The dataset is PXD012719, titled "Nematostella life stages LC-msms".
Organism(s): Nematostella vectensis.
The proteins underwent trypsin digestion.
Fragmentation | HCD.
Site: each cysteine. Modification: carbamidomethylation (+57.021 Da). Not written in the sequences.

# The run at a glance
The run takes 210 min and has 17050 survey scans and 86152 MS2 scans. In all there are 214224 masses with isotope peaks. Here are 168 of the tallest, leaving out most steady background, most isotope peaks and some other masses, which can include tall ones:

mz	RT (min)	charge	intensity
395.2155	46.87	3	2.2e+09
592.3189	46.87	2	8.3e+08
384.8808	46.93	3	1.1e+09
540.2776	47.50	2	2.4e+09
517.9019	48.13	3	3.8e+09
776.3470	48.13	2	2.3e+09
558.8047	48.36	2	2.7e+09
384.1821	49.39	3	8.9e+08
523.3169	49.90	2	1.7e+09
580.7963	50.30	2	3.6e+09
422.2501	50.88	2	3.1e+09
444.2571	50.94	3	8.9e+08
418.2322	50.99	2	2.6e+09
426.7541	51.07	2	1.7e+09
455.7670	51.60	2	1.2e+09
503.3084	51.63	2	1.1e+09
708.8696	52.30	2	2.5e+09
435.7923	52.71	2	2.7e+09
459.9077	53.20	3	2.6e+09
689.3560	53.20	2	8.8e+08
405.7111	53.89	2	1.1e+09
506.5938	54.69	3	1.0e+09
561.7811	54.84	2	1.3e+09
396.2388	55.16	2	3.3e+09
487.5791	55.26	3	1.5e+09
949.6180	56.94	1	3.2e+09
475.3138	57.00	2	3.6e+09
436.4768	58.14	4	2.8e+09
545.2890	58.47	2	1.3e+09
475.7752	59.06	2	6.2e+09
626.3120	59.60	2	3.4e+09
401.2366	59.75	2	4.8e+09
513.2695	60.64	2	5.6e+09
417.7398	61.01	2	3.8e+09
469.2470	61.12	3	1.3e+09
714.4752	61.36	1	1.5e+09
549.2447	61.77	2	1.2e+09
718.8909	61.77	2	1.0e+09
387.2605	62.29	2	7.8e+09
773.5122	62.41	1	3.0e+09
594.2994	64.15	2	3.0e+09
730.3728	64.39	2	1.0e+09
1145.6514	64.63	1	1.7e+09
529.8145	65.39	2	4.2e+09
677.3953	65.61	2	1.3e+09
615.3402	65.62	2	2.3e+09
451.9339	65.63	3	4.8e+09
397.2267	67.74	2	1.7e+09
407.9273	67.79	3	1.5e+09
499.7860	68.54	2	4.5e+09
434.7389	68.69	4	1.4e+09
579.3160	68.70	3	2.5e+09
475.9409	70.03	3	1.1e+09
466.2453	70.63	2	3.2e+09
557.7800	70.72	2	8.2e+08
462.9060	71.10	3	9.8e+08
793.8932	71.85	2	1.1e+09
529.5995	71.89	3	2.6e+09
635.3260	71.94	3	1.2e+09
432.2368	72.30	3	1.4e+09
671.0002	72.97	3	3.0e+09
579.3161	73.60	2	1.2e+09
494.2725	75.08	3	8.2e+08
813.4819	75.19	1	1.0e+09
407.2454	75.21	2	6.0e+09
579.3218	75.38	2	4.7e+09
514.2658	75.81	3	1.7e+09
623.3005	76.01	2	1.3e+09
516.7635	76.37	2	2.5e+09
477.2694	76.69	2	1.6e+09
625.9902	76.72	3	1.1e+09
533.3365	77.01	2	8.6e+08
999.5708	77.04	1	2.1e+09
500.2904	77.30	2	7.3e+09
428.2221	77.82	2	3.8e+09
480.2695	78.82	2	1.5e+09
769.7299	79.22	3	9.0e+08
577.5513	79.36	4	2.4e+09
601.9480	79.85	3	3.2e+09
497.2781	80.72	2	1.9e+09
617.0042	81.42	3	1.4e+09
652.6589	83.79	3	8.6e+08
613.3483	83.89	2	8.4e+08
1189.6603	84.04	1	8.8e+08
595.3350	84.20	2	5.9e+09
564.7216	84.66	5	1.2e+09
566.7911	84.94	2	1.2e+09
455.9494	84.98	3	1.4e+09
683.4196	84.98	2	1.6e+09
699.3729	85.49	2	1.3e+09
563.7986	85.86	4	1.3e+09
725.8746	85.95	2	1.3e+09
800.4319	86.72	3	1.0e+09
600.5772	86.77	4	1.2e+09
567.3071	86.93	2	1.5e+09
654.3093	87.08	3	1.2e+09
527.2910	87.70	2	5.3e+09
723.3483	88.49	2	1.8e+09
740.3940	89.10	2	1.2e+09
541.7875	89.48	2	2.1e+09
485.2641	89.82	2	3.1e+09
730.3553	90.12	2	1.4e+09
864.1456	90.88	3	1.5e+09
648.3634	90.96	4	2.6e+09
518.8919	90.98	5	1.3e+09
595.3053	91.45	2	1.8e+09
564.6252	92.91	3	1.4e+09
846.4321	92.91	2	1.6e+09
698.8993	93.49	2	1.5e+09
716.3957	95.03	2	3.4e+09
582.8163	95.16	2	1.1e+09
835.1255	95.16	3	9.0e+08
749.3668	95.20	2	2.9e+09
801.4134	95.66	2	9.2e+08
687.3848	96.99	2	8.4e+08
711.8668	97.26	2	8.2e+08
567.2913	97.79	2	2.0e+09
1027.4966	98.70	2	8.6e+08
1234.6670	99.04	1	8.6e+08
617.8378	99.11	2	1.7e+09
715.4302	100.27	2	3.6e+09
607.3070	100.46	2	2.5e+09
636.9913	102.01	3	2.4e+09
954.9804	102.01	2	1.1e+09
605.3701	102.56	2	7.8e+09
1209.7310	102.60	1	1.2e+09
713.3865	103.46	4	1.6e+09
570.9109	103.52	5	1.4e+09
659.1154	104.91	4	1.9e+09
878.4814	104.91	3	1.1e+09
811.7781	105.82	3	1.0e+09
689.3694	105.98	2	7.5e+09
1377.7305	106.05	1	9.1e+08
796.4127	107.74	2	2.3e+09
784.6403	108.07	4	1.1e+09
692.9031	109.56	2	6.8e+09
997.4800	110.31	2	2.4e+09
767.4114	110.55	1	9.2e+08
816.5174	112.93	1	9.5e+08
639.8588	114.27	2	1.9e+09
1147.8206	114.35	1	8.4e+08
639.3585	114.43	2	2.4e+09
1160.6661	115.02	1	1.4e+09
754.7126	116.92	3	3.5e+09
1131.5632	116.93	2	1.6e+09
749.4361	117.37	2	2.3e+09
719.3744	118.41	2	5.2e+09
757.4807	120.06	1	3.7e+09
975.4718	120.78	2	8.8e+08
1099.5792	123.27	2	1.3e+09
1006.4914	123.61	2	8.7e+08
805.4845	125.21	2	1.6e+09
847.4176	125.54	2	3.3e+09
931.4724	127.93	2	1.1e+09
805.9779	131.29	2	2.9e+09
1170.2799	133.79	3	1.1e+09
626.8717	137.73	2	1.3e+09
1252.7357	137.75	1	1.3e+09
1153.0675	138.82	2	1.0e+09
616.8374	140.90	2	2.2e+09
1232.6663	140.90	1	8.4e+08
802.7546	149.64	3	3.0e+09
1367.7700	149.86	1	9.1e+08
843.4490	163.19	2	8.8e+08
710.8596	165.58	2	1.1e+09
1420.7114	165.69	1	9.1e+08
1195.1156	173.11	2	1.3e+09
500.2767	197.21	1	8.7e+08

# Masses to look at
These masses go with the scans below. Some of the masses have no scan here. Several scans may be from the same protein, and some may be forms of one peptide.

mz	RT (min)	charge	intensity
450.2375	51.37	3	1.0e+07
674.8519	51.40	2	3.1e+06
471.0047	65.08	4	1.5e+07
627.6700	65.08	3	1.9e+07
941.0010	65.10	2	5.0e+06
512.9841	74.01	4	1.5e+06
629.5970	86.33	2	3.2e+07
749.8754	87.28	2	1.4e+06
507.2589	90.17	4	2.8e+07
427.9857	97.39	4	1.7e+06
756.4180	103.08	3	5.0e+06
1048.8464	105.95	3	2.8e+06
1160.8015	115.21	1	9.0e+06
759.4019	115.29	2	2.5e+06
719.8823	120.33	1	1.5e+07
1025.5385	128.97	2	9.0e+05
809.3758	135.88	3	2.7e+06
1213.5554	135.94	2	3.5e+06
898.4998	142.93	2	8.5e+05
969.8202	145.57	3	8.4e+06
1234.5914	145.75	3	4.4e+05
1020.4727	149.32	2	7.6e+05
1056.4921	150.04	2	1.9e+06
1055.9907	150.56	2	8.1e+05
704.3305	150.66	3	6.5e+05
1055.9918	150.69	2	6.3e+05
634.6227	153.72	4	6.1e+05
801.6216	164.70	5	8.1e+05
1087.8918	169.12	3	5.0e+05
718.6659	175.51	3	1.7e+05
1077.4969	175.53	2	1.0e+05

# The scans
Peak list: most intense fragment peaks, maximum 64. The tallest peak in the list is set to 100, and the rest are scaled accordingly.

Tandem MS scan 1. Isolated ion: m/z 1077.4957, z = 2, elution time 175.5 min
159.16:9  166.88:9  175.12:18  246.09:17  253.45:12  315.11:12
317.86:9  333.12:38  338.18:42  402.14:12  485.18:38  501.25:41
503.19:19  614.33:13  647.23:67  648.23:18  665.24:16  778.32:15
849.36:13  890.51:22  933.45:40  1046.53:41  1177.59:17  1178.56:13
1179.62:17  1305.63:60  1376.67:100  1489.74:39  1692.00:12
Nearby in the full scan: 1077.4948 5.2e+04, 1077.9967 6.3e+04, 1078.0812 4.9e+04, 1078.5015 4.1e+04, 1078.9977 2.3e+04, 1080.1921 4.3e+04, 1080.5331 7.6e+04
Ranked matches:
* [Carbamyl]-AMSCTAIAQMLSTMLYYR (confidence 90%)
Source protein: Proteasome subunit beta (NEMVEDRAFT_v1g191787, A7SNR2)
Fragment annotation: 1376.67 -> y11, 647.23 -> b6-H2O, 1305.63 -> y10, 338.18 -> y2, 1046.53 -> y8, 501.25 -> y3, 933.45 -> y7, 1489.74 -> y12, 333.12 -> b3, 175.12 -> y1, 246.09 -> b2, 1177.59 -> y9, 665.24 -> b6, 778.32 -> b7, 849.36 -> b8, 614.33 -> y4, 315.11 -> b3-H2O

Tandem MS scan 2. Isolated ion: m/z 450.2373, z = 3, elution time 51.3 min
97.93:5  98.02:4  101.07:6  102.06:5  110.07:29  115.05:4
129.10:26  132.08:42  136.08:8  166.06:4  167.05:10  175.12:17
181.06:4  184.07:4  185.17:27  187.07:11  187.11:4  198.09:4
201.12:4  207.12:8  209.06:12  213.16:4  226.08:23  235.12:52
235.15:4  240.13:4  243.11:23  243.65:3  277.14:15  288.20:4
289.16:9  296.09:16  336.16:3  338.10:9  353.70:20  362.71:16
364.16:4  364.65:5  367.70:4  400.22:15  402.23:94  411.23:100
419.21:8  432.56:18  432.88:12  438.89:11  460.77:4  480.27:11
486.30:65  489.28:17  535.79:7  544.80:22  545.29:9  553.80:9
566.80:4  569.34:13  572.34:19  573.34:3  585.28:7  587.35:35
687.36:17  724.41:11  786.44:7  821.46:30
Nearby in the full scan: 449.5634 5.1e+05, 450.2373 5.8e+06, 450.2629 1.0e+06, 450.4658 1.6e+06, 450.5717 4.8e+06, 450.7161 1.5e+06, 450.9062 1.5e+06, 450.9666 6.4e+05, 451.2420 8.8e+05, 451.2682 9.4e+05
Ranked matches:
* NQEGVPHTPLTR (confidence 99%)
Source protein: Proteasome subunit beta (NEMVEDRAFT_v1g191787, A7SNR2)
Fragment annotation: 411.23 -> y7++, 402.23 -> y7-H2O++, 486.30 -> y4, 235.12 -> internal PH, 587.35 -> y5, 821.46 -> y7, 110.07 -> imm(H), 243.11 -> b2, 226.08 -> b2-NH3, 544.80 -> y10-H2O++, 353.70 -> y6-H2O++, 489.28 -> y9++, 175.12 -> y1, 362.71 -> y6++, 569.34 -> y5-H2O, 724.41 -> y6, 480.27 -> y9-H2O++, 187.07 -> internal EG, 545.29 -> y10-NH3++, 553.80 -> y10++, 207.12 -> internal PH-CO, 101.07 -> imm(Q), 102.06 -> imm(E), 460.77 -> y8++, 243.65 -> y4++, 336.16 -> internal PHT

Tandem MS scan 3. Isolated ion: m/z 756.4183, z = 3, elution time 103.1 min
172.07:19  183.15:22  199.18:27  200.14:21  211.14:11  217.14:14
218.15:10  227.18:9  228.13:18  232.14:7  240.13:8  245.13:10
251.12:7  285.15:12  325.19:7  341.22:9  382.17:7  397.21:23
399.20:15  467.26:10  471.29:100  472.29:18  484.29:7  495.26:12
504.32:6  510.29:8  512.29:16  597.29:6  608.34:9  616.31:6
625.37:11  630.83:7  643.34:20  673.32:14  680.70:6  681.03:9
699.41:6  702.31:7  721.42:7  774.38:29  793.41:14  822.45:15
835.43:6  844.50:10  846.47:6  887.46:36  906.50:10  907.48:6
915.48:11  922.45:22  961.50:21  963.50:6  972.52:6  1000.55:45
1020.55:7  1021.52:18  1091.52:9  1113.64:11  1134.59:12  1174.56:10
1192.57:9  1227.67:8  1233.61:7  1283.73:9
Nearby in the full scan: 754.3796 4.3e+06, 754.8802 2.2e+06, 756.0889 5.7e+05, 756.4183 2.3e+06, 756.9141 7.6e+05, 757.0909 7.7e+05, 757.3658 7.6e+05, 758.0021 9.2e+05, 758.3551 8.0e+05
Ranked matches:
* LIPLADPDLAILVSNSNVHHK isolated at M+1 (confidence 30%)
Source protein: Galactokinase (NEMVEDRAFT_v1g124869, A7SNG6), if the peptide is right
Fragment annotation: 199.18 -> a2, 922.45 -> y8, 1021.52 -> y9, 822.45 -> y15++, 1134.59 -> y10, 915.48 -> y17++, 681.03 -> y19+++ isotope, 227.18 -> b2, 1020.55 -> y19++, 835.43 -> y7, 963.50 -> y18-NH3++, 680.70 -> y19+++

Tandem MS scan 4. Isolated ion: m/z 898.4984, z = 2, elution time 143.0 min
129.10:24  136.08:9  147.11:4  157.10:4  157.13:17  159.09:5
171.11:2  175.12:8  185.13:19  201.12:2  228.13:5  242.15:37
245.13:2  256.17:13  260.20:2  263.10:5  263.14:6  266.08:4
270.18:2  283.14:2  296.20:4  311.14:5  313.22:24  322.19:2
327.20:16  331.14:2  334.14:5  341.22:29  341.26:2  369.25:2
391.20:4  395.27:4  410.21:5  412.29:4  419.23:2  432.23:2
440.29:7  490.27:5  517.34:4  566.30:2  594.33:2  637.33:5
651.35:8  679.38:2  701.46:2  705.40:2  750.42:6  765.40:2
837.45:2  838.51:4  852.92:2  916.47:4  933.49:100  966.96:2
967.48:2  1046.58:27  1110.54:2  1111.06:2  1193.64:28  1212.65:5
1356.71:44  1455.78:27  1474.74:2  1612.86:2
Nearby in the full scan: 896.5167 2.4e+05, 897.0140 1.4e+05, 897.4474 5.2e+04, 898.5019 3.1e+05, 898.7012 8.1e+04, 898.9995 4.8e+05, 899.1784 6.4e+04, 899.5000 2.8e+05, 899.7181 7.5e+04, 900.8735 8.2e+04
Ranked matches:
* AIGVVYFLPAGYLWAR (confidence 99%)
Source protein: Cytochrome c oxidase assembly protein COX15 homolog (NEMVEDRAFT_v1g82762, A7RII8)
Fragment annotation: 933.49 -> y8, 1356.71 -> y11, 242.15 -> b3, 341.22 -> b4, 1193.64 -> y10, 1046.58 -> y9, 1455.78 -> y12, 313.22 -> a4, 129.10 -> internal GV-CO, 185.13 -> b2, 157.13 -> a2, 256.17 -> internal GVV, 136.08 -> imm(Y), 175.12 -> y1, 440.29 -> b5, 750.42 -> b7, 263.14 -> internal VY, 410.21 -> internal VYF, 159.09 -> imm(W), 311.14 -> internal YF, 157.10 -> internal GV, 412.29 -> a5, 916.47 -> y8-NH3, 765.40 -> y6, 283.14 -> internal YF-CO, 270.18 -> internal IGV, 171.11 -> internal IG, 369.25 -> internal IGVV, 419.23 -> internal GVVY, 432.23 -> y3

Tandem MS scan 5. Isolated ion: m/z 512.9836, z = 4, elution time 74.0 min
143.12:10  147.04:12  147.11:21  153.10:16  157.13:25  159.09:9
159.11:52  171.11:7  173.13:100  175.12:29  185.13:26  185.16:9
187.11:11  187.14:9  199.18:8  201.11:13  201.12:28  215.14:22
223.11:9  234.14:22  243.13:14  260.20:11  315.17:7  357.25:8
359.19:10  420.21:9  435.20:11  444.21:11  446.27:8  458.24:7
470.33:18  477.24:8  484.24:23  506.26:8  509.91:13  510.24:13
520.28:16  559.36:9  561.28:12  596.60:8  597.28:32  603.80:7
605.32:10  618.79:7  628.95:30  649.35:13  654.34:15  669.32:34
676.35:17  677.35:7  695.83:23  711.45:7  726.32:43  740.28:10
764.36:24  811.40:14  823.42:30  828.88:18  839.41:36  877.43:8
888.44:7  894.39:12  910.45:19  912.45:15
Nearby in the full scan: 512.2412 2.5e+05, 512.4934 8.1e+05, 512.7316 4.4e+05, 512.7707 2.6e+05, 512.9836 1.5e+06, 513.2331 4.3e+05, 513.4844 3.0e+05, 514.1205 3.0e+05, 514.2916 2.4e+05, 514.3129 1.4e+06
Ranked matches:
* YPMEHGVIRDWNDMER isolated at M+1 (confidence 90%)
Source protein: Beta-centractin (NEMVEDRAFT_v1g159077, A7RID7)
Fragment annotation: 628.95 -> y15+++, 175.12 -> y1, 764.36 -> y12++, 695.83 -> y11++, 828.88 -> y13++, 510.24 -> y12+++ isotope, 509.91 -> y12+++, 894.39 -> y14++, 435.20 -> y3, 159.09 -> imm(W), 596.60 -> y14+++

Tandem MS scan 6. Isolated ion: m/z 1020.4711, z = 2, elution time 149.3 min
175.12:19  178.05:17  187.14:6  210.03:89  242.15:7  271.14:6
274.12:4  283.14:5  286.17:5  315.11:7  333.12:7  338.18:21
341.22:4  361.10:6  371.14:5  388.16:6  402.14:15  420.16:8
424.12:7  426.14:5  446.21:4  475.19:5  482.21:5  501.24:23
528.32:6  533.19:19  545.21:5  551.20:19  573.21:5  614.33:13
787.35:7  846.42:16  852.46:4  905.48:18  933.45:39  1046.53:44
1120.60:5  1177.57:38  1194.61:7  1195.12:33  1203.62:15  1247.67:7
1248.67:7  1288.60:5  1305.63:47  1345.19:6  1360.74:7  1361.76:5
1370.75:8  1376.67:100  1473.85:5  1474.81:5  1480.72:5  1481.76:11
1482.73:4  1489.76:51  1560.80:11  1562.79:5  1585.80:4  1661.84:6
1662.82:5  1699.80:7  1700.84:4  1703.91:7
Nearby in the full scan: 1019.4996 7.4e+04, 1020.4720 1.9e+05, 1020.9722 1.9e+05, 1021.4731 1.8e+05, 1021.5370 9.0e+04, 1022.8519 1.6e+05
Relative to scan 1, this peptide measures about 114.05 Da lighter. Shared peaks include scan 1's y3, y4, y7, y8, y9, y10, y11 and y12. Moved by the same mass: scan 1's b6 to 551.20 (b5 here).
Ranked matches:
* MSCTAIAQMLSTMLYYR (confidence 99%)
Source protein: Proteasome subunit beta (NEMVEDRAFT_v1g191787, A7SNR2)
Fragment annotation: 1376.67 -> y11, 1489.76 -> y12, 1305.63 -> y10, 1046.53 -> y8, 933.45 -> y7, 1177.57 -> y9, 501.24 -> y3, 338.18 -> y2, 551.20 -> b5, 175.12 -> y1, 533.19 -> b5-H2O, 846.42 -> y6, 614.33 -> y4, 1560.80 -> y13, 420.16 -> internal SCTA, 315.11 -> internal CTA-H2O, 333.12 -> internal CTA, 361.10 -> b3-H2O, 1661.84 -> y14, 286.17 -> internal TAI, 1288.60 -> y10-NH3, 446.21 -> internal CTAI

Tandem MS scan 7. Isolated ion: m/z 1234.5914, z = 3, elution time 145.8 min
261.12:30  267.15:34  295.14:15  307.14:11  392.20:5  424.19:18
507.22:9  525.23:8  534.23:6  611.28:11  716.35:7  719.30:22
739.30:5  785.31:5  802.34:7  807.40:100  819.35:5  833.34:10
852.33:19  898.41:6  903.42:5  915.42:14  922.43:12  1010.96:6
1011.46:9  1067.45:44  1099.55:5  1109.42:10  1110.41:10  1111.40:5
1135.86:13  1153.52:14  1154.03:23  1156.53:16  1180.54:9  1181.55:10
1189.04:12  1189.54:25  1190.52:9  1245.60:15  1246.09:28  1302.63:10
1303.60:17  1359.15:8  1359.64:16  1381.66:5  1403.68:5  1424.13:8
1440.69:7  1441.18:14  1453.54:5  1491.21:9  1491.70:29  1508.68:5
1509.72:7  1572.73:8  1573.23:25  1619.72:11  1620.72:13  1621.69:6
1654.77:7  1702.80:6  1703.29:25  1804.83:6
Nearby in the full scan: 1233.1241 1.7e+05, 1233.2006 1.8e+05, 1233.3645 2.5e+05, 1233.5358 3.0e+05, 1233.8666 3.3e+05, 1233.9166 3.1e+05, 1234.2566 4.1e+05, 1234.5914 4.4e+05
Ranked matches:
* FFPYYTYNILAGLDSEGKGCVFSFDPVGSYER isolated at M+3 (confidence 70%)
* FFPYYTYN[Deamidated]ILAGLDSEGKGCVFSFDPVGSYER isolated at M+2 (confidence 20%)
Either deamidation, or the instrument picked a heavier isotope.
Source protein: Proteasome subunit beta (NEMVEDRAFT_v1g191787, A7SNR2)
Fragment annotation for the leading candidate: 807.40 -> y7, 267.15 -> a2, 261.12 -> internal PY, 1491.70 -> y27++ isotope, 1703.29 -> y30++ isotope, 1189.54 -> y22++ isotope, 1573.23 -> b28++, 1154.03 -> y21++ isotope, 424.19 -> internal PYY, 1303.60 -> y11, 1359.64 -> y25++ isotope, 1156.53 -> y10, 1245.60 -> y23++, 295.14 -> b2, 1441.18 -> y26++ isotope, 1153.52 -> y21++, 1620.72 -> y14 isotope, 922.43 -> y8, 1189.04 -> y22++, 611.28 -> y5, 1619.72 -> y14, 1180.54 -> y22-NH3++, 1011.46 -> y18++ isotope, 1491.21 -> y27++, 1572.73 -> y28++, 1359.15 -> y25++, 525.23 -> internal PYYT, 802.34 -> internal PYYTYN, 1440.69 -> y26++, 1702.80 -> y30++, 1010.96 -> y18++, 1804.83 -> y16, 392.20 -> b3

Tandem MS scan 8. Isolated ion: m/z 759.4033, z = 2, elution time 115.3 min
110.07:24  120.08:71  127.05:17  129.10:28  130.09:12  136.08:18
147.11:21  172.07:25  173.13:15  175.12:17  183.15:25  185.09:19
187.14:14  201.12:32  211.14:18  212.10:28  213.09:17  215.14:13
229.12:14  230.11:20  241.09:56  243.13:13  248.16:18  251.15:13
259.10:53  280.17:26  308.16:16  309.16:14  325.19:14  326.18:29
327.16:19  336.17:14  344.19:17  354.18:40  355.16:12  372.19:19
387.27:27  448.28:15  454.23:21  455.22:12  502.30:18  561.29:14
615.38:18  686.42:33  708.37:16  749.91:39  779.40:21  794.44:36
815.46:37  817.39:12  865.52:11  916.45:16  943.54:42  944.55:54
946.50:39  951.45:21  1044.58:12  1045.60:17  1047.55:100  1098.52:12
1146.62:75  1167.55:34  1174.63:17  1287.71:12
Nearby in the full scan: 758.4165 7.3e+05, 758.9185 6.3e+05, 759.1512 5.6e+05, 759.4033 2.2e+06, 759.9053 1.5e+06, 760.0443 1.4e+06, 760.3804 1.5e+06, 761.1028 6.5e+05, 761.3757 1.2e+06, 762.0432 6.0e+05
Ranked matches:
* GNSIVTMEALDRVL (confidence 99%)
Source protein: Small nuclear ribonucleoprotein G (NEMVEDRAFT_v1g238540, A7RII4)
Fragment annotation: 1047.55 -> y9, 1146.62 -> y10, 241.09 -> b3-H2O, 259.10 -> b3, 354.18 -> b4-H2O, 946.50 -> y8, 815.46 -> y7, 686.42 -> y6, 387.27 -> y3, 172.07 -> b2, 454.23 -> b5-NH3, 372.19 -> b4, 615.38 -> y5, 502.30 -> y4, 344.19 -> a4, 355.16 -> b4-NH3

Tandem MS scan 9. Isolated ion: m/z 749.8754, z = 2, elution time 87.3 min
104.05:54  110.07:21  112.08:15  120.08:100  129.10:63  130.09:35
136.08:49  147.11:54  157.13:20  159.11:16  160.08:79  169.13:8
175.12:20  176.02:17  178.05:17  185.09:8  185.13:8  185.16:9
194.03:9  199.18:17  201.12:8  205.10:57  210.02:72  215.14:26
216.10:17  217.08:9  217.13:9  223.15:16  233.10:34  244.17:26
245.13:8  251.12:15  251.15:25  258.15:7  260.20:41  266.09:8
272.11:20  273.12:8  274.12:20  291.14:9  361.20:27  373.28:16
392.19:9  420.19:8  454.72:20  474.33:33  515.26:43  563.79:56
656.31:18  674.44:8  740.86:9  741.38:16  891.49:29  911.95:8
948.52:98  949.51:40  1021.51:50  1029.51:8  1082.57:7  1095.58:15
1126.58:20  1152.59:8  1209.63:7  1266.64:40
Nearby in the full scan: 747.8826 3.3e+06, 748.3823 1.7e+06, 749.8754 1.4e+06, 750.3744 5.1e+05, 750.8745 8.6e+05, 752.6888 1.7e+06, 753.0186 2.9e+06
Ranked matches:
* MTGGGFGGCTVTLLK (confidence 99%)
Source protein: Galactokinase (NEMVEDRAFT_v1g124869, A7SNG6)
Fragment annotation: 120.08 -> imm(F), 948.52 -> y9, 129.10 -> y1-H2O, 205.10 -> a2, 147.11 -> y1, 104.05 -> imm(M), 260.20 -> y2, 1266.64 -> y13, 130.09 -> y1-NH3, 233.10 -> b2, 474.33 -> y4, 891.49 -> y8, 272.11 -> b3-H2O, 216.10 -> internal TGG, 373.28 -> y3, 1095.58 -> y10, 740.86 -> parent-H2O++, 1152.59 -> y11, 273.12 -> internal TGGG, 674.44 -> y6, 1209.63 -> y12

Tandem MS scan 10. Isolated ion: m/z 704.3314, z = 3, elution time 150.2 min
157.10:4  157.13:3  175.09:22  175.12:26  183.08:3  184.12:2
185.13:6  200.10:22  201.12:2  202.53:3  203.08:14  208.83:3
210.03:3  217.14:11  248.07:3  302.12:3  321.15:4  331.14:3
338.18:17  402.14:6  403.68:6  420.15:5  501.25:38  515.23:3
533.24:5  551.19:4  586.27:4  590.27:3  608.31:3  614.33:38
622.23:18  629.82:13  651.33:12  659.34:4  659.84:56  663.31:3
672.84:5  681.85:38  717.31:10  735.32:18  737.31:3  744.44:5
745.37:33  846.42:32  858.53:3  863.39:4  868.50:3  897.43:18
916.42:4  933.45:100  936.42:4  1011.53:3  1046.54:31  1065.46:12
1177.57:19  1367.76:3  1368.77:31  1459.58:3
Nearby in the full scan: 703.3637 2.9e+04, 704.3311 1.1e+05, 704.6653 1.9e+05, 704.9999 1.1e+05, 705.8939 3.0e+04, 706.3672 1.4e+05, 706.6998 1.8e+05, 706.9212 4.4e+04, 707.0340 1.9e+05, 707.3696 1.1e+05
Compared with scan 1, this peptide measures about 43.00 Da lighter. Shared peaks include scan 1's y1, y2, y3, y4, y7, y8 and y9. Moved by the same mass: that scan's b2 to 203.08, b6 to 622.23, b7 to 735.32.
Ranked matches:
* AMSCTAIAQMLSTMLYYR (confidence 99%)
Source protein: Proteasome subunit beta (NEMVEDRAFT_v1g191787, A7SNR2)
Fragment annotation: 933.45 -> y7, 501.25 -> y3, 614.33 -> y4, 745.37 -> y5, 846.42 -> y6, 1046.54 -> y8, 175.12 -> y1, 175.09 -> a2, 200.10 -> internal AQ, 1177.57 -> y9, 622.23 -> b6, 735.32 -> b7, 338.18 -> y2, 203.08 -> b2, 1065.46 -> b10, 717.31 -> b7-H2O, 185.13 -> internal AI, 420.15 -> internal SCTA, 321.15 -> y2-NH3, 551.19 -> b5, 157.13 -> internal AI-CO, 331.14 -> internal AQM, 248.07 -> internal SC, 201.12 -> internal LS

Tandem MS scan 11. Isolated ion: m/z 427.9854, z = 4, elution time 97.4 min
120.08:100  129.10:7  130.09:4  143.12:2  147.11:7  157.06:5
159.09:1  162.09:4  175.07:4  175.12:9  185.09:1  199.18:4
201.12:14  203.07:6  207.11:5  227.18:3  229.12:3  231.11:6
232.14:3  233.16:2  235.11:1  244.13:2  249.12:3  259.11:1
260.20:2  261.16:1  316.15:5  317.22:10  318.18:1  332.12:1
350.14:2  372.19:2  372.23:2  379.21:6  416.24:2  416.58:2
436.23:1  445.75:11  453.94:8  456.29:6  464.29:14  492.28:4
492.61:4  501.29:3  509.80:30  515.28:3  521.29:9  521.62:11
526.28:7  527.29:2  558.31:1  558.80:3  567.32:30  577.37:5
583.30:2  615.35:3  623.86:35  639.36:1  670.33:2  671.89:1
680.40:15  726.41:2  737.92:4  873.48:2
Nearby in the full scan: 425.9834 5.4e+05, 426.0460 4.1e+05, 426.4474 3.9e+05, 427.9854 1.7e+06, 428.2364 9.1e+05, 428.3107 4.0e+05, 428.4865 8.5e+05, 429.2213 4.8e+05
Ranked matches:
* FSDLLDKFMRPAIR (confidence 99%)
Source protein: N-alpha-acetyltransferase 15, NatA auxiliary subunit (NEMVEDRAFT_v1g107042, A7S752)
Fragment annotation: 120.08 -> imm(F), 623.86 -> y10++, 509.80 -> y8++, 567.32 -> y9++, 680.40 -> y11++, 201.12 -> internal DL-CO, 521.62 -> y13+++ isotope, 445.75 -> y7++, 521.29 -> y13+++, 175.12 -> y1, 453.94 -> y11+++, 203.07 -> internal SD, 456.29 -> y4, 316.15 -> internal SDL, 207.11 -> a2, 492.61 -> y12+++ isotope, 175.07 -> internal SD-CO, 492.28 -> y12+++, 737.92 -> y12++, 199.18 -> internal LL-CO, 229.12 -> internal DL, 227.18 -> internal LL, 615.35 -> y10-NH3++, 501.29 -> y8-NH3++, 558.80 -> y9-NH3++, 416.58 -> y10+++ isotope, 873.48 -> y7-NH3, 416.24 -> y10+++, 350.14 -> b3, 244.13 -> internal DK, 726.41 -> y6-NH3, 235.11 -> b2, 671.89 -> y11-NH3++, 558.31 -> y9-H2O++, 332.12 -> b3-H2O

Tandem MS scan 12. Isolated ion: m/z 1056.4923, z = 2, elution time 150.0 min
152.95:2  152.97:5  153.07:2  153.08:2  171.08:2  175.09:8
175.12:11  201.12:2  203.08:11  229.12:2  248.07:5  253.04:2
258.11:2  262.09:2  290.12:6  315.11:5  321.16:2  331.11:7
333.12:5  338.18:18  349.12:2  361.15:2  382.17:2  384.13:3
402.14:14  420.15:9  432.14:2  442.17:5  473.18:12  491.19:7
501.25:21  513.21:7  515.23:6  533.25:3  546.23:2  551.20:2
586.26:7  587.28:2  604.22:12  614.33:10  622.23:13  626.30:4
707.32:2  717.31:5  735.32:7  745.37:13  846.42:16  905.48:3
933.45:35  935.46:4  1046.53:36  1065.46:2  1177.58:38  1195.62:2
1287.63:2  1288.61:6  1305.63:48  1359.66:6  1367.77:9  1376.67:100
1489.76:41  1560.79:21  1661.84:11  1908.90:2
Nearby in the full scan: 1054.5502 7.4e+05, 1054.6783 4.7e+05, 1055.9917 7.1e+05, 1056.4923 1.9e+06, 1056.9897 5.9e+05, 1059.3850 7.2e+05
Ranked matches:
* AMSCTAIAQMLSTMLYYR isolated at M+1 (confidence 99%)
Source protein: Proteasome subunit beta (NEMVEDRAFT_v1g191787, A7SNR2)
Fragment annotation: 1376.67 -> y11, 1305.63 -> y10, 1489.76 -> y12, 1177.58 -> y9, 1046.53 -> y8, 933.45 -> y7, 501.25 -> y3, 1560.79 -> y13, 338.18 -> y2, 846.42 -> y6, 745.37 -> y5, 622.23 -> b6, 604.22 -> b6-H2O, 175.12 -> y1, 1661.84 -> y14, 203.08 -> b2, 614.33 -> y4, 420.15 -> internal SCTA, 175.09 -> a2, 331.11 -> internal SCT-H2O, 735.32 -> b7, 290.12 -> b3, 1288.61 -> y10-NH3, 717.31 -> b7-H2O, 333.12 -> internal CTA, 248.07 -> internal SC, 315.11 -> internal CTA-H2O, 349.12 -> internal SCT, 201.12 -> internal LS, 1908.90 -> y16, 321.16 -> y2-NH3, 1065.46 -> b10, 707.32 -> a7, 262.09 -> internal CT, 1287.63 -> y10-H2O, 432.14 -> b4-H2O, 551.20 -> b5

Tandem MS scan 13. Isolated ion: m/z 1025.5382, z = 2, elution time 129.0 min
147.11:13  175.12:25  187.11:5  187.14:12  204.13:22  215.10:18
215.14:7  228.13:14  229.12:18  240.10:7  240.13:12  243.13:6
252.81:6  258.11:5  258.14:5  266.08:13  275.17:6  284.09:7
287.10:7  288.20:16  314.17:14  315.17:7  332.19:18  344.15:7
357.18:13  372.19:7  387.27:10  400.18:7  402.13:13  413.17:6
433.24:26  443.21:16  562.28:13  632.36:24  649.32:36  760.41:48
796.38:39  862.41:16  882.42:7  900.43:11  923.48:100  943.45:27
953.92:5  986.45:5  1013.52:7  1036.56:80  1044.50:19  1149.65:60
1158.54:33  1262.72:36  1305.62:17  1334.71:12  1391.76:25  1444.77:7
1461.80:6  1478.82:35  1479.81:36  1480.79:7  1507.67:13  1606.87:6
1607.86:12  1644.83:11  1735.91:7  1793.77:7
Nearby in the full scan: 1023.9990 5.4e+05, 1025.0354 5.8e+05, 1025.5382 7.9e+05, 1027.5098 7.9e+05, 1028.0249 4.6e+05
Ranked matches:
* VDVEQSELLLYQNMVLR isolated at M+1 (confidence 99%)
Source protein: N-alpha-acetyltransferase 15, NatA auxiliary subunit (NEMVEDRAFT_v1g107042, A7S752)
Fragment annotation: 923.48 -> y7, 1036.56 -> y8, 1149.65 -> y9, 760.41 -> y6, 1262.72 -> y10, 1478.82 -> y12, 175.12 -> y1, 1391.76 -> y11, 632.36 -> y5, 229.12 -> internal VE, 215.10 -> b2, 443.21 -> b4, 288.20 -> y2, 314.17 -> b3, 357.18 -> internal VEQ, 1607.86 -> y13 isotope, 900.43 -> b8, 387.27 -> y3, 344.15 -> internal DVE, 1013.52 -> b9, 215.14 -> internal EL-CO, 240.10 -> internal EQ-H2O, 882.42 -> b8-H2O, 1735.91 -> y14, 243.13 -> internal EL, 1461.80 -> y12-NH3, 1606.87 -> y13, 258.11 -> internal EQ, 187.11 -> a2

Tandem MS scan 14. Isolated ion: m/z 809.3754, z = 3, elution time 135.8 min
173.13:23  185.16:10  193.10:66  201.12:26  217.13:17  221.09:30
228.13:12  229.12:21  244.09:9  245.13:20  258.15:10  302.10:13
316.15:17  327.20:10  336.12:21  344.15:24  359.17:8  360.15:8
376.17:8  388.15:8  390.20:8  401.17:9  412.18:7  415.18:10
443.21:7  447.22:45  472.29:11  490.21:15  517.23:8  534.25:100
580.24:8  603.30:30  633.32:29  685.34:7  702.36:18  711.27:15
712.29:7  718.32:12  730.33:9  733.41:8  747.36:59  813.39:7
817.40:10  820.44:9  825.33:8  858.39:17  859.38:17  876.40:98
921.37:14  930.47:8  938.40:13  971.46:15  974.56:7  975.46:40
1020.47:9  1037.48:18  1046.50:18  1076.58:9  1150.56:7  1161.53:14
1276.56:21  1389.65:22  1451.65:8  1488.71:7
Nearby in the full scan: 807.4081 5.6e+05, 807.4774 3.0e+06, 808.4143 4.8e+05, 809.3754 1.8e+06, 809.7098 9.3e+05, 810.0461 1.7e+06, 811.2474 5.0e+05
Ranked matches:
* GYDPFMNLVLDDAVENVSGNEK (confidence 99%)
Source protein: Small nuclear ribonucleoprotein G (NEMVEDRAFT_v1g238540, A7RII4)
Fragment annotation: 534.25 -> y5, 876.40 -> y8, 193.10 -> a2, 747.36 -> y7, 447.22 -> y4, 975.46 -> y9, 221.09 -> b2, 603.30 -> internal PFMNL, 633.32 -> y6, 201.12 -> internal LD-CO, 344.15 -> internal LDD, 1389.65 -> y13, 1276.56 -> y12, 336.12 -> b3, 229.12 -> internal LD, 245.13 -> internal PF, 702.36 -> internal PFMNLV, 1046.50 -> y10, 1037.48 -> b9, 217.13 -> internal PF-CO, 859.38 -> y8-NH3, 858.39 -> y8-H2O, 711.27 -> b6, 490.21 -> internal PFMN, 921.37 -> b8-NH3, 1161.53 -> y11, 302.10 -> internal DDA, 938.40 -> b8, 228.13 -> internal NL, 327.20 -> internal NLV, 258.15 -> y2-H2O, 415.18 -> internal LDDA, 401.17 -> internal DDAV, 730.33 -> y7-NH3, 244.09 -> internal EN, 825.33 -> b7, 376.17 -> internal PFM, 360.15 -> internal DPF, 359.17 -> internal MNL, 517.23 -> y5-NH3, 390.20 -> y3, 1451.65 -> b13, 580.24 -> b5, 388.15 -> internal SGNE, 1150.56 -> b10, 443.21 -> internal VLDD, 1488.71 -> y14

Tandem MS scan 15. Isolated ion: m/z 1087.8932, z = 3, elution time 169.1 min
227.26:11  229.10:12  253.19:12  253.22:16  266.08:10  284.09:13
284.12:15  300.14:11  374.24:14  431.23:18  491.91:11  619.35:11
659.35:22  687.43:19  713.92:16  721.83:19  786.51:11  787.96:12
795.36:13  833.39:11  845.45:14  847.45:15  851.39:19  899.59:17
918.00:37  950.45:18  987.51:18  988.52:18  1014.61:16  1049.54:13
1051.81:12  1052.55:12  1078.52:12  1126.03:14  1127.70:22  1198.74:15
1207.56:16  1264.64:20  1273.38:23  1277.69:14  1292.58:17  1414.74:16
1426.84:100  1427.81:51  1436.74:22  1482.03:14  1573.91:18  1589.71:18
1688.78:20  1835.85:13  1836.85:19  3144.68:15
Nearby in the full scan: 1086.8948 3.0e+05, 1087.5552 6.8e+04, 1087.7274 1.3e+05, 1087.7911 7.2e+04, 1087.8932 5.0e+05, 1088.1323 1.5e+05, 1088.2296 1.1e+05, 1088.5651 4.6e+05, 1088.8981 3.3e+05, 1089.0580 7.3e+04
Ranked matches:
* VNLIGEHTDYNEGFVFPMALDLVTVIVGAK (confidence 90%)
Source protein: Galactokinase (NEMVEDRAFT_v1g124869, A7SNG6)
Fragment annotation: 1426.84 -> y14, 1127.70 -> y11, 1688.78 -> b15, 1836.85 -> b16 isotope, 721.83 -> b13++, 687.43 -> y7, 1589.71 -> b14, 1573.91 -> y15, 899.59 -> y9, 713.92 -> y14++, 1014.61 -> y10, 1198.74 -> y12, 374.24 -> y4, 1835.85 -> b16, 795.36 -> b14++, 786.51 -> y8, 300.14 -> internal PMA

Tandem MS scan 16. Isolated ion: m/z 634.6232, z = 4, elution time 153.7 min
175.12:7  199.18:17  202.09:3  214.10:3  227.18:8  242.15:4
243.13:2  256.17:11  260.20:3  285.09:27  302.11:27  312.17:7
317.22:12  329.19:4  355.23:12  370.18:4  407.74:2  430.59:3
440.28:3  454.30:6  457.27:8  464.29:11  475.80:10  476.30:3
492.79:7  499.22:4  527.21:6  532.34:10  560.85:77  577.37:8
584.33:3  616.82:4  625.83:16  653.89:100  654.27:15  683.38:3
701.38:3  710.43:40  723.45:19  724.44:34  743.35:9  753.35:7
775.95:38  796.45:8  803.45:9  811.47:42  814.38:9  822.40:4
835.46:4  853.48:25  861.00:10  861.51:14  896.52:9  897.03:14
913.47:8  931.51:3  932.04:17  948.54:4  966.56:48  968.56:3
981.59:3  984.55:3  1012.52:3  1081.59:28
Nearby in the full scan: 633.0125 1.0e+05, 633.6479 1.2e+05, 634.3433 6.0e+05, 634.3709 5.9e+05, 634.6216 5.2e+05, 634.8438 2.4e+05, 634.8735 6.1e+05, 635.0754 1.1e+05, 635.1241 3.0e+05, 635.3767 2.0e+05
Ranked matches:
* ILGSTTVAAVAMLWGLARPLALPGR isolated at M+1 (confidence 99%)
Source protein: Cytochrome c oxidase assembly protein COX15 homolog (NEMVEDRAFT_v1g82762, A7RII8)
Fragment annotation: 653.89 -> y12++, 560.85 -> y11++, 966.56 -> b11-H2O, 811.47 -> y15++, 710.43 -> y13++, 775.95 -> y14++, 723.45 -> y7, 932.04 -> y18++, 199.18 -> a2, 897.03 -> y17++ isotope, 861.51 -> y16++ isotope, 475.80 -> y9++, 532.34 -> y10++, 861.00 -> y16++, 896.52 -> y17++, 796.45 -> b9-H2O, 227.18 -> b2, 175.12 -> y1, 312.17 -> y3-NH3, 242.15 -> internal VAA, 329.19 -> y3, 440.28 -> y8++

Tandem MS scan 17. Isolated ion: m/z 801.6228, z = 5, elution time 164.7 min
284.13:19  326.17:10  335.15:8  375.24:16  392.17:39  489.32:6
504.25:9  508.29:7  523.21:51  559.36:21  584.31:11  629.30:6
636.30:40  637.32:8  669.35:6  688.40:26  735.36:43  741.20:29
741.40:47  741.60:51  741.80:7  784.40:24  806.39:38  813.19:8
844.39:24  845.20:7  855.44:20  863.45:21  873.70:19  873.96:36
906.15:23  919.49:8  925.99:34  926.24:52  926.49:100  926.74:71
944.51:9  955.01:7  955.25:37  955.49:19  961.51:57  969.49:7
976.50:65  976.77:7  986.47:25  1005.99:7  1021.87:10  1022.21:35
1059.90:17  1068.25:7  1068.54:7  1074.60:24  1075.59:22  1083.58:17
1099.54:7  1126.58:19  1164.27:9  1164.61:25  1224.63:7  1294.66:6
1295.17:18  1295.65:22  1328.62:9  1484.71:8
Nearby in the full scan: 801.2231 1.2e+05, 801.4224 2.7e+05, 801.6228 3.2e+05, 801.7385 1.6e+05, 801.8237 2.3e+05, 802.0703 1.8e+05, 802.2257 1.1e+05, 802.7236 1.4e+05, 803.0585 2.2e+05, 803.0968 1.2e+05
Ranked matches:
* VSDPLDQALSFLKPLQQLASDRIETHLMAFEVFSR isolated at M+2 (confidence 85%)
Source protein: N-alpha-acetyltransferase 15, NatA auxiliary subunit (NEMVEDRAFT_v1g107042, A7S752)
Fragment annotation: 1022.21 -> y26+++ isotope, 1164.61 -> y30+++ isotope, 986.47 -> y8, 784.40 -> y6, 906.15 -> y23+++, 863.45 -> y22+++, 855.44 -> y7, 284.13 -> b3-H2O, 1295.17 -> y22++ isotope, 1021.87 -> y26+++, 1164.27 -> y30+++, 637.32 -> y5, 1099.54 -> y9, 969.49 -> y16++, 508.29 -> y4, 1294.66 -> y22++

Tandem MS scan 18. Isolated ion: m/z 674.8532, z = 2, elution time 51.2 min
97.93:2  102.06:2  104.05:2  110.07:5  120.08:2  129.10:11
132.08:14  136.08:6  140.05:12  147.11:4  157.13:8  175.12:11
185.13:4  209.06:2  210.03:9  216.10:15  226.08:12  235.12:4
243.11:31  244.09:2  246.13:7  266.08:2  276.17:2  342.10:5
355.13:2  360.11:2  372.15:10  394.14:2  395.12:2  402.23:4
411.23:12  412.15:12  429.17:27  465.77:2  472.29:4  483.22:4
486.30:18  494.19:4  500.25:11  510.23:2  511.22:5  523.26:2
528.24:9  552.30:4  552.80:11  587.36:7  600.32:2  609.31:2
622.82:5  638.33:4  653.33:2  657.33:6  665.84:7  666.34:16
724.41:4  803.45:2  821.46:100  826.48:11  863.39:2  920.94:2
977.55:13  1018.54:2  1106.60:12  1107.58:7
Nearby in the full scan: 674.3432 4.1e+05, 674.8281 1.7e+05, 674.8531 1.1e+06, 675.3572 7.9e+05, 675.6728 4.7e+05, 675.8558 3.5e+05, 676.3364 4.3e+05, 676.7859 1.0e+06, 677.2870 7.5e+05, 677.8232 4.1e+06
The same neutral mass as scan 2, at another charge and at about the same time. The peaks in common include that scan's b2, y1, y4, y5, y6, y7 and y7++.
Ranked matches:
* NQEGVPHTPLTR (confidence 99%)
Source protein: Proteasome subunit beta (NEMVEDRAFT_v1g191787, A7SNR2)
Fragment annotation: 821.46 -> y7, 243.11 -> b2, 429.17 -> b4, 486.30 -> y4, 666.34 -> parent-NH3++, 977.55 -> y9, 411.23 -> y7++, 412.15 -> b4-NH3, 226.08 -> b2-NH3, 1106.60 -> y10, 175.12 -> y1, 500.25 -> a5, 372.15 -> b3, 528.24 -> b5, 665.84 -> parent-H2O++, 587.36 -> y5, 110.07 -> imm(H), 511.22 -> b5-NH3, 235.12 -> internal PH, 724.41 -> y6, 402.23 -> y7-H2O++, 355.13 -> b3-NH3, 510.23 -> b5-H2O, 609.31 -> y11-NH3++, 102.06 -> imm(E), 276.17 -> y2, 803.45 -> y7-H2O

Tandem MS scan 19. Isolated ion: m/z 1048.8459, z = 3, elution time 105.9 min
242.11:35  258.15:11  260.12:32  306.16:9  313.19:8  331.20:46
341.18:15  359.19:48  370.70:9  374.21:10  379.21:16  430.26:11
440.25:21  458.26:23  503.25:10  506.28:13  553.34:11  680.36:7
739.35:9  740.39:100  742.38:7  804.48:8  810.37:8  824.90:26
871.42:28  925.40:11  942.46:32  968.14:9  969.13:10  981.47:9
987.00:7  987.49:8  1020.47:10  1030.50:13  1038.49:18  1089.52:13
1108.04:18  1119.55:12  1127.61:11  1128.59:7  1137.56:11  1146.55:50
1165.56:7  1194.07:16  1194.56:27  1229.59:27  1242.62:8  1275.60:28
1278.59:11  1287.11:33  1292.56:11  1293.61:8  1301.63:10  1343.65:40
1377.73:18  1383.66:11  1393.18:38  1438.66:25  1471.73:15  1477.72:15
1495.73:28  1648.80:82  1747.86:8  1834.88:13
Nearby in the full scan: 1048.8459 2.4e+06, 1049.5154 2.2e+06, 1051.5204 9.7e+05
Ranked matches:
* TTGVVLDAGDGVSHSVPIYEGFAMPHSIMR isolated at M+1 (confidence 99%)
Source protein: Beta-centractin (NEMVEDRAFT_v1g159077, A7RID7)
Fragment annotation: 740.39 -> y6, 1648.80 -> y14, 1146.55 -> y10, 359.19 -> b4, 331.20 -> a4, 1343.65 -> y25++, 1393.18 -> y26++, 242.11 -> b3-H2O, 1287.11 -> y24++, 942.46 -> y8, 260.12 -> b3, 1495.73 -> b16, 1275.60 -> y11, 871.42 -> y7, 1229.59 -> y23++, 1194.56 -> y22++ isotope, 824.90 -> y14++, 1438.66 -> y12, 458.26 -> b5, 440.25 -> b5-H2O, 1108.04 -> y20++, 1194.07 -> y22++, 341.18 -> b4-H2O, 1477.72 -> b16-H2O, 1089.52 -> y9, 1834.88 -> y16, 506.28 -> y4, 1278.59 -> y24-NH3++, 553.34 -> b6-H2O, 430.26 -> a5, 258.15 -> internal TGV, 503.25 -> internal PIYE, 374.21 -> internal PIY, 370.70 -> y6++, 306.16 -> y2, 1747.86 -> y15, 1165.56 -> y21++

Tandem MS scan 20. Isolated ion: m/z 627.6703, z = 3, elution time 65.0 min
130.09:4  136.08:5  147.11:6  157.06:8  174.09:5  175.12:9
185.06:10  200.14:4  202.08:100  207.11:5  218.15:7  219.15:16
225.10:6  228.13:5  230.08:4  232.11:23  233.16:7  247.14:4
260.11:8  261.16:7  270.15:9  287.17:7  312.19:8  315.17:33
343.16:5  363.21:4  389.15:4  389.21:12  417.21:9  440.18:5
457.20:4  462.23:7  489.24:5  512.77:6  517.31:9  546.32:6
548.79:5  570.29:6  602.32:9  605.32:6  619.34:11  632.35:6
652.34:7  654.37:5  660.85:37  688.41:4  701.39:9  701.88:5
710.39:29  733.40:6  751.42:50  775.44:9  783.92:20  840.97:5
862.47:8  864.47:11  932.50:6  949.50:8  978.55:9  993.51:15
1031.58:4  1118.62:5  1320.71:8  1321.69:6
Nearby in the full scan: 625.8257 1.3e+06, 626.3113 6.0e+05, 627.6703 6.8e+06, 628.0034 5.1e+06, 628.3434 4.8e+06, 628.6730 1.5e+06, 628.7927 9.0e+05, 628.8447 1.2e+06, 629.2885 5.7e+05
Ranked matches:
* SNIFVGGDLNLPHKGNAK (confidence 99%)
Source protein: Microtubule-associated protein Jupiter (NEMVEDRAFT_v1g246076, A7SLR0)
Fragment annotation: 202.08 -> b2, 751.42 -> y7, 660.85 -> y13++, 315.17 -> b3, 710.39 -> y14++, 783.92 -> y15++, 219.15 -> internal FV-CO, 389.21 -> y4, 185.06 -> b2-NH3, 701.39 -> y14-H2O++, 978.55 -> y9, 517.31 -> y5, 1320.71 -> y13, 261.16 -> internal IF, 462.23 -> b4, 218.15 -> y2, 233.16 -> internal IF-CO, 652.34 -> y13-NH3++, 287.17 -> a3, 546.32 -> y10++, 632.35 -> y12++, 147.11 -> y1, 605.32 -> internal PHKGNA, 228.13 -> internal NI, 343.16 -> internal DLN, 701.88 -> y14-NH3++, 174.09 -> a2, 654.37 -> y6, 247.14 -> internal FV, 230.08 -> internal GGD, 363.21 -> internal PHK, 200.14 -> y2-H2O, 130.09 -> y1-NH3

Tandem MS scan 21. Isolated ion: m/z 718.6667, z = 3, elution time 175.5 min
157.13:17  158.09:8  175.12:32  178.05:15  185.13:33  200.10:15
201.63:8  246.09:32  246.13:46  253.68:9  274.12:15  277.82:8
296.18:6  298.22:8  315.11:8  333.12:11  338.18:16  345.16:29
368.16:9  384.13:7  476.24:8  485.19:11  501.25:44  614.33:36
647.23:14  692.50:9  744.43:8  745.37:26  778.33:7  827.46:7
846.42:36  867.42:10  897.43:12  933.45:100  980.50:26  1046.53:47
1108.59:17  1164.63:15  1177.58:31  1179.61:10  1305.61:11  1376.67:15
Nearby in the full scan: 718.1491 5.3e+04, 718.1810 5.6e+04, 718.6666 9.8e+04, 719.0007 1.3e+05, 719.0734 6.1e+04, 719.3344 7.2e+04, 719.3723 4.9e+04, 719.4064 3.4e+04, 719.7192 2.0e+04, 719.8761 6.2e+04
The same neutral mass as scan 1, in a different charge state and at about the same time. The peaks in common include that scan's y1, y2, y3, y4, y7, y8, y9 and y11.
Ranked matches:
* [Carbamyl]-AMSCTAIAQMLSTMLYYR (confidence 80%)
Source protein: Proteasome subunit beta (NEMVEDRAFT_v1g191787, A7SNR2), if the peptide is right
Fragment annotation: 933.45 -> y7, 1046.53 -> y8, 501.25 -> y3, 614.33 -> y4, 846.42 -> y6, 185.13 -> internal AI, 246.09 -> b2, 175.12 -> y1, 1177.58 -> y9, 745.37 -> y5, 157.13 -> internal AI-CO, 338.18 -> y2, 1376.67 -> y11, 200.10 -> internal AQ, 647.23 -> b6-H2O, 333.12 -> b3, 315.11 -> b3-H2O, 158.09 -> y1-NH3, 778.33 -> b7

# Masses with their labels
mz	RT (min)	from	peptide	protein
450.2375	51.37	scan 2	NQEGVPHTPLTR	Proteasome subunit beta (A7SNR2)
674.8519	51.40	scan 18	NQEGVPHTPLTR	Proteasome subunit beta (A7SNR2)
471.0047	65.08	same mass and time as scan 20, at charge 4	SNIFVGGDLNLPHKGNAK	Microtubule-associated protein Jupiter (A7SLR0)
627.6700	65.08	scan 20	SNIFVGGDLNLPHKGNAK	Microtubule-associated protein Jupiter (A7SLR0)
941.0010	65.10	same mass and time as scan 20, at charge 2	SNIFVGGDLNLPHKGNAK	Microtubule-associated protein Jupiter (A7SLR0)
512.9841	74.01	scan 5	YPMEHGVIRDWNDMER isolated at M+1	Beta-centractin (A7RID7)
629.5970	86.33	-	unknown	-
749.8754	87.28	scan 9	MTGGGFGGCTVTLLK	Galactokinase (A7SNG6)
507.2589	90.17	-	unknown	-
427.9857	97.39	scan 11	FSDLLDKFMRPAIR	N-alpha-acetyltransferase 15, NatA auxiliary subunit (A7S752)
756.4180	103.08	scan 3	LIPLADPDLAILVSNSNVHHK isolated at M+1 (only a guess)	Galactokinase (A7SNG6), if the peptide is right
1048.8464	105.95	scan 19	TTGVVLDAGDGVSHSVPIYEGFAMPHSIMR isolated at M+1	Beta-centractin (A7RID7)
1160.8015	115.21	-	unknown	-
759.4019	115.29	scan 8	GNSIVTMEALDRVL	Small nuclear ribonucleoprotein G (A7RII4)
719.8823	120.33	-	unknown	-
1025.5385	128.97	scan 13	VDVEQSELLLYQNMVLR isolated at M+1	N-alpha-acetyltransferase 15, NatA auxiliary subunit (A7S752)
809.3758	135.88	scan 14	GYDPFMNLVLDDAVENVSGNEK	Small nuclear ribonucleoprotein G (A7RII4)
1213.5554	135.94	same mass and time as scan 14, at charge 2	GYDPFMNLVLDDAVENVSGNEK	Small nuclear ribonucleoprotein G (A7RII4)
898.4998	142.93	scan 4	AIGVVYFLPAGYLWAR	Cytochrome c oxidase assembly protein COX15 homolog (A7RII8)
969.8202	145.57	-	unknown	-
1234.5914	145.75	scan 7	FFPYYTYNILAGLDSEGKGCVFSFDPVGSYER isolated at M+3 (uncertain)	Proteasome subunit beta (A7SNR2)
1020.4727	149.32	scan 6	MSCTAIAQMLSTMLYYR	Proteasome subunit beta (A7SNR2)
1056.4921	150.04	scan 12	AMSCTAIAQMLSTMLYYR isolated at M+1	Proteasome subunit beta (A7SNR2)
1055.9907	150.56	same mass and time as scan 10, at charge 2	AMSCTAIAQMLSTMLYYR	Proteasome subunit beta (A7SNR2)
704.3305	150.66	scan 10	AMSCTAIAQMLSTMLYYR	Proteasome subunit beta (A7SNR2)
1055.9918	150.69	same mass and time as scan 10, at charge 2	AMSCTAIAQMLSTMLYYR	Proteasome subunit beta (A7SNR2)
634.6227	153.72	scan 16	ILGSTTVAAVAMLWGLARPLALPGR isolated at M+1	Cytochrome c oxidase assembly protein COX15 homolog (A7RII8)
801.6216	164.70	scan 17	VSDPLDQALSFLKPLQQLASDRIETHLMAFEVFSR isolated at M+2	N-alpha-acetyltransferase 15, NatA auxiliary subunit (A7S752)
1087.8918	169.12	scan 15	VNLIGEHTDYNEGFVFPMALDLVTVIVGAK	Galactokinase (A7SNG6)
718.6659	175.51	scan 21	[Carbamyl]-AMSCTAIAQMLSTMLYYR (uncertain)	Proteasome subunit beta (A7SNR2), if the peptide is right
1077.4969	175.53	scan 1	[Carbamyl]-AMSCTAIAQMLSTMLYYR	Proteasome subunit beta (A7SNR2)

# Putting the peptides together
- Scans 1, 2, 6, 7, 10, 12 and 18: 4 peptides of Proteasome subunit beta (NEMVEDRAFT_v1g191787, A7SNR2). These scans cover residues 98-115, 117-148 and 173-184 of its 229 residues. Scan 21 may belong here too.
- Scans 4 and 16: 2 peptides of Cytochrome c oxidase assembly protein COX15 homolog (NEMVEDRAFT_v1g82762, A7RII8). These scans cover residues 96-111 and 266-290 of its 352 residues.
- Scans 5 and 19: 2 peptides of Beta-centractin (NEMVEDRAFT_v1g159077, A7RID7). These scans cover residues 73-88 and 153-182 of its 376 residues.
- Scans 8 and 14: 2 peptides of Small nuclear ribonucleoprotein G (NEMVEDRAFT_v1g238540, A7RII4). These scans cover residues 33-54 and 64-77 of its 77 residues.
- Scans 9 and 15: 2 peptides of Galactokinase (NEMVEDRAFT_v1g124869, A7SNG6). These scans cover residues 31-60 and 323-337 of its 369 residues. Scan 3 may belong here too.
- Scans 11, 13 and 17: 3 peptides of N-alpha-acetyltransferase 15, NatA auxiliary subunit (NEMVEDRAFT_v1g107042, A7S752). These scans cover residues 186-202, 307-320 and 638-672 of its 825 residues.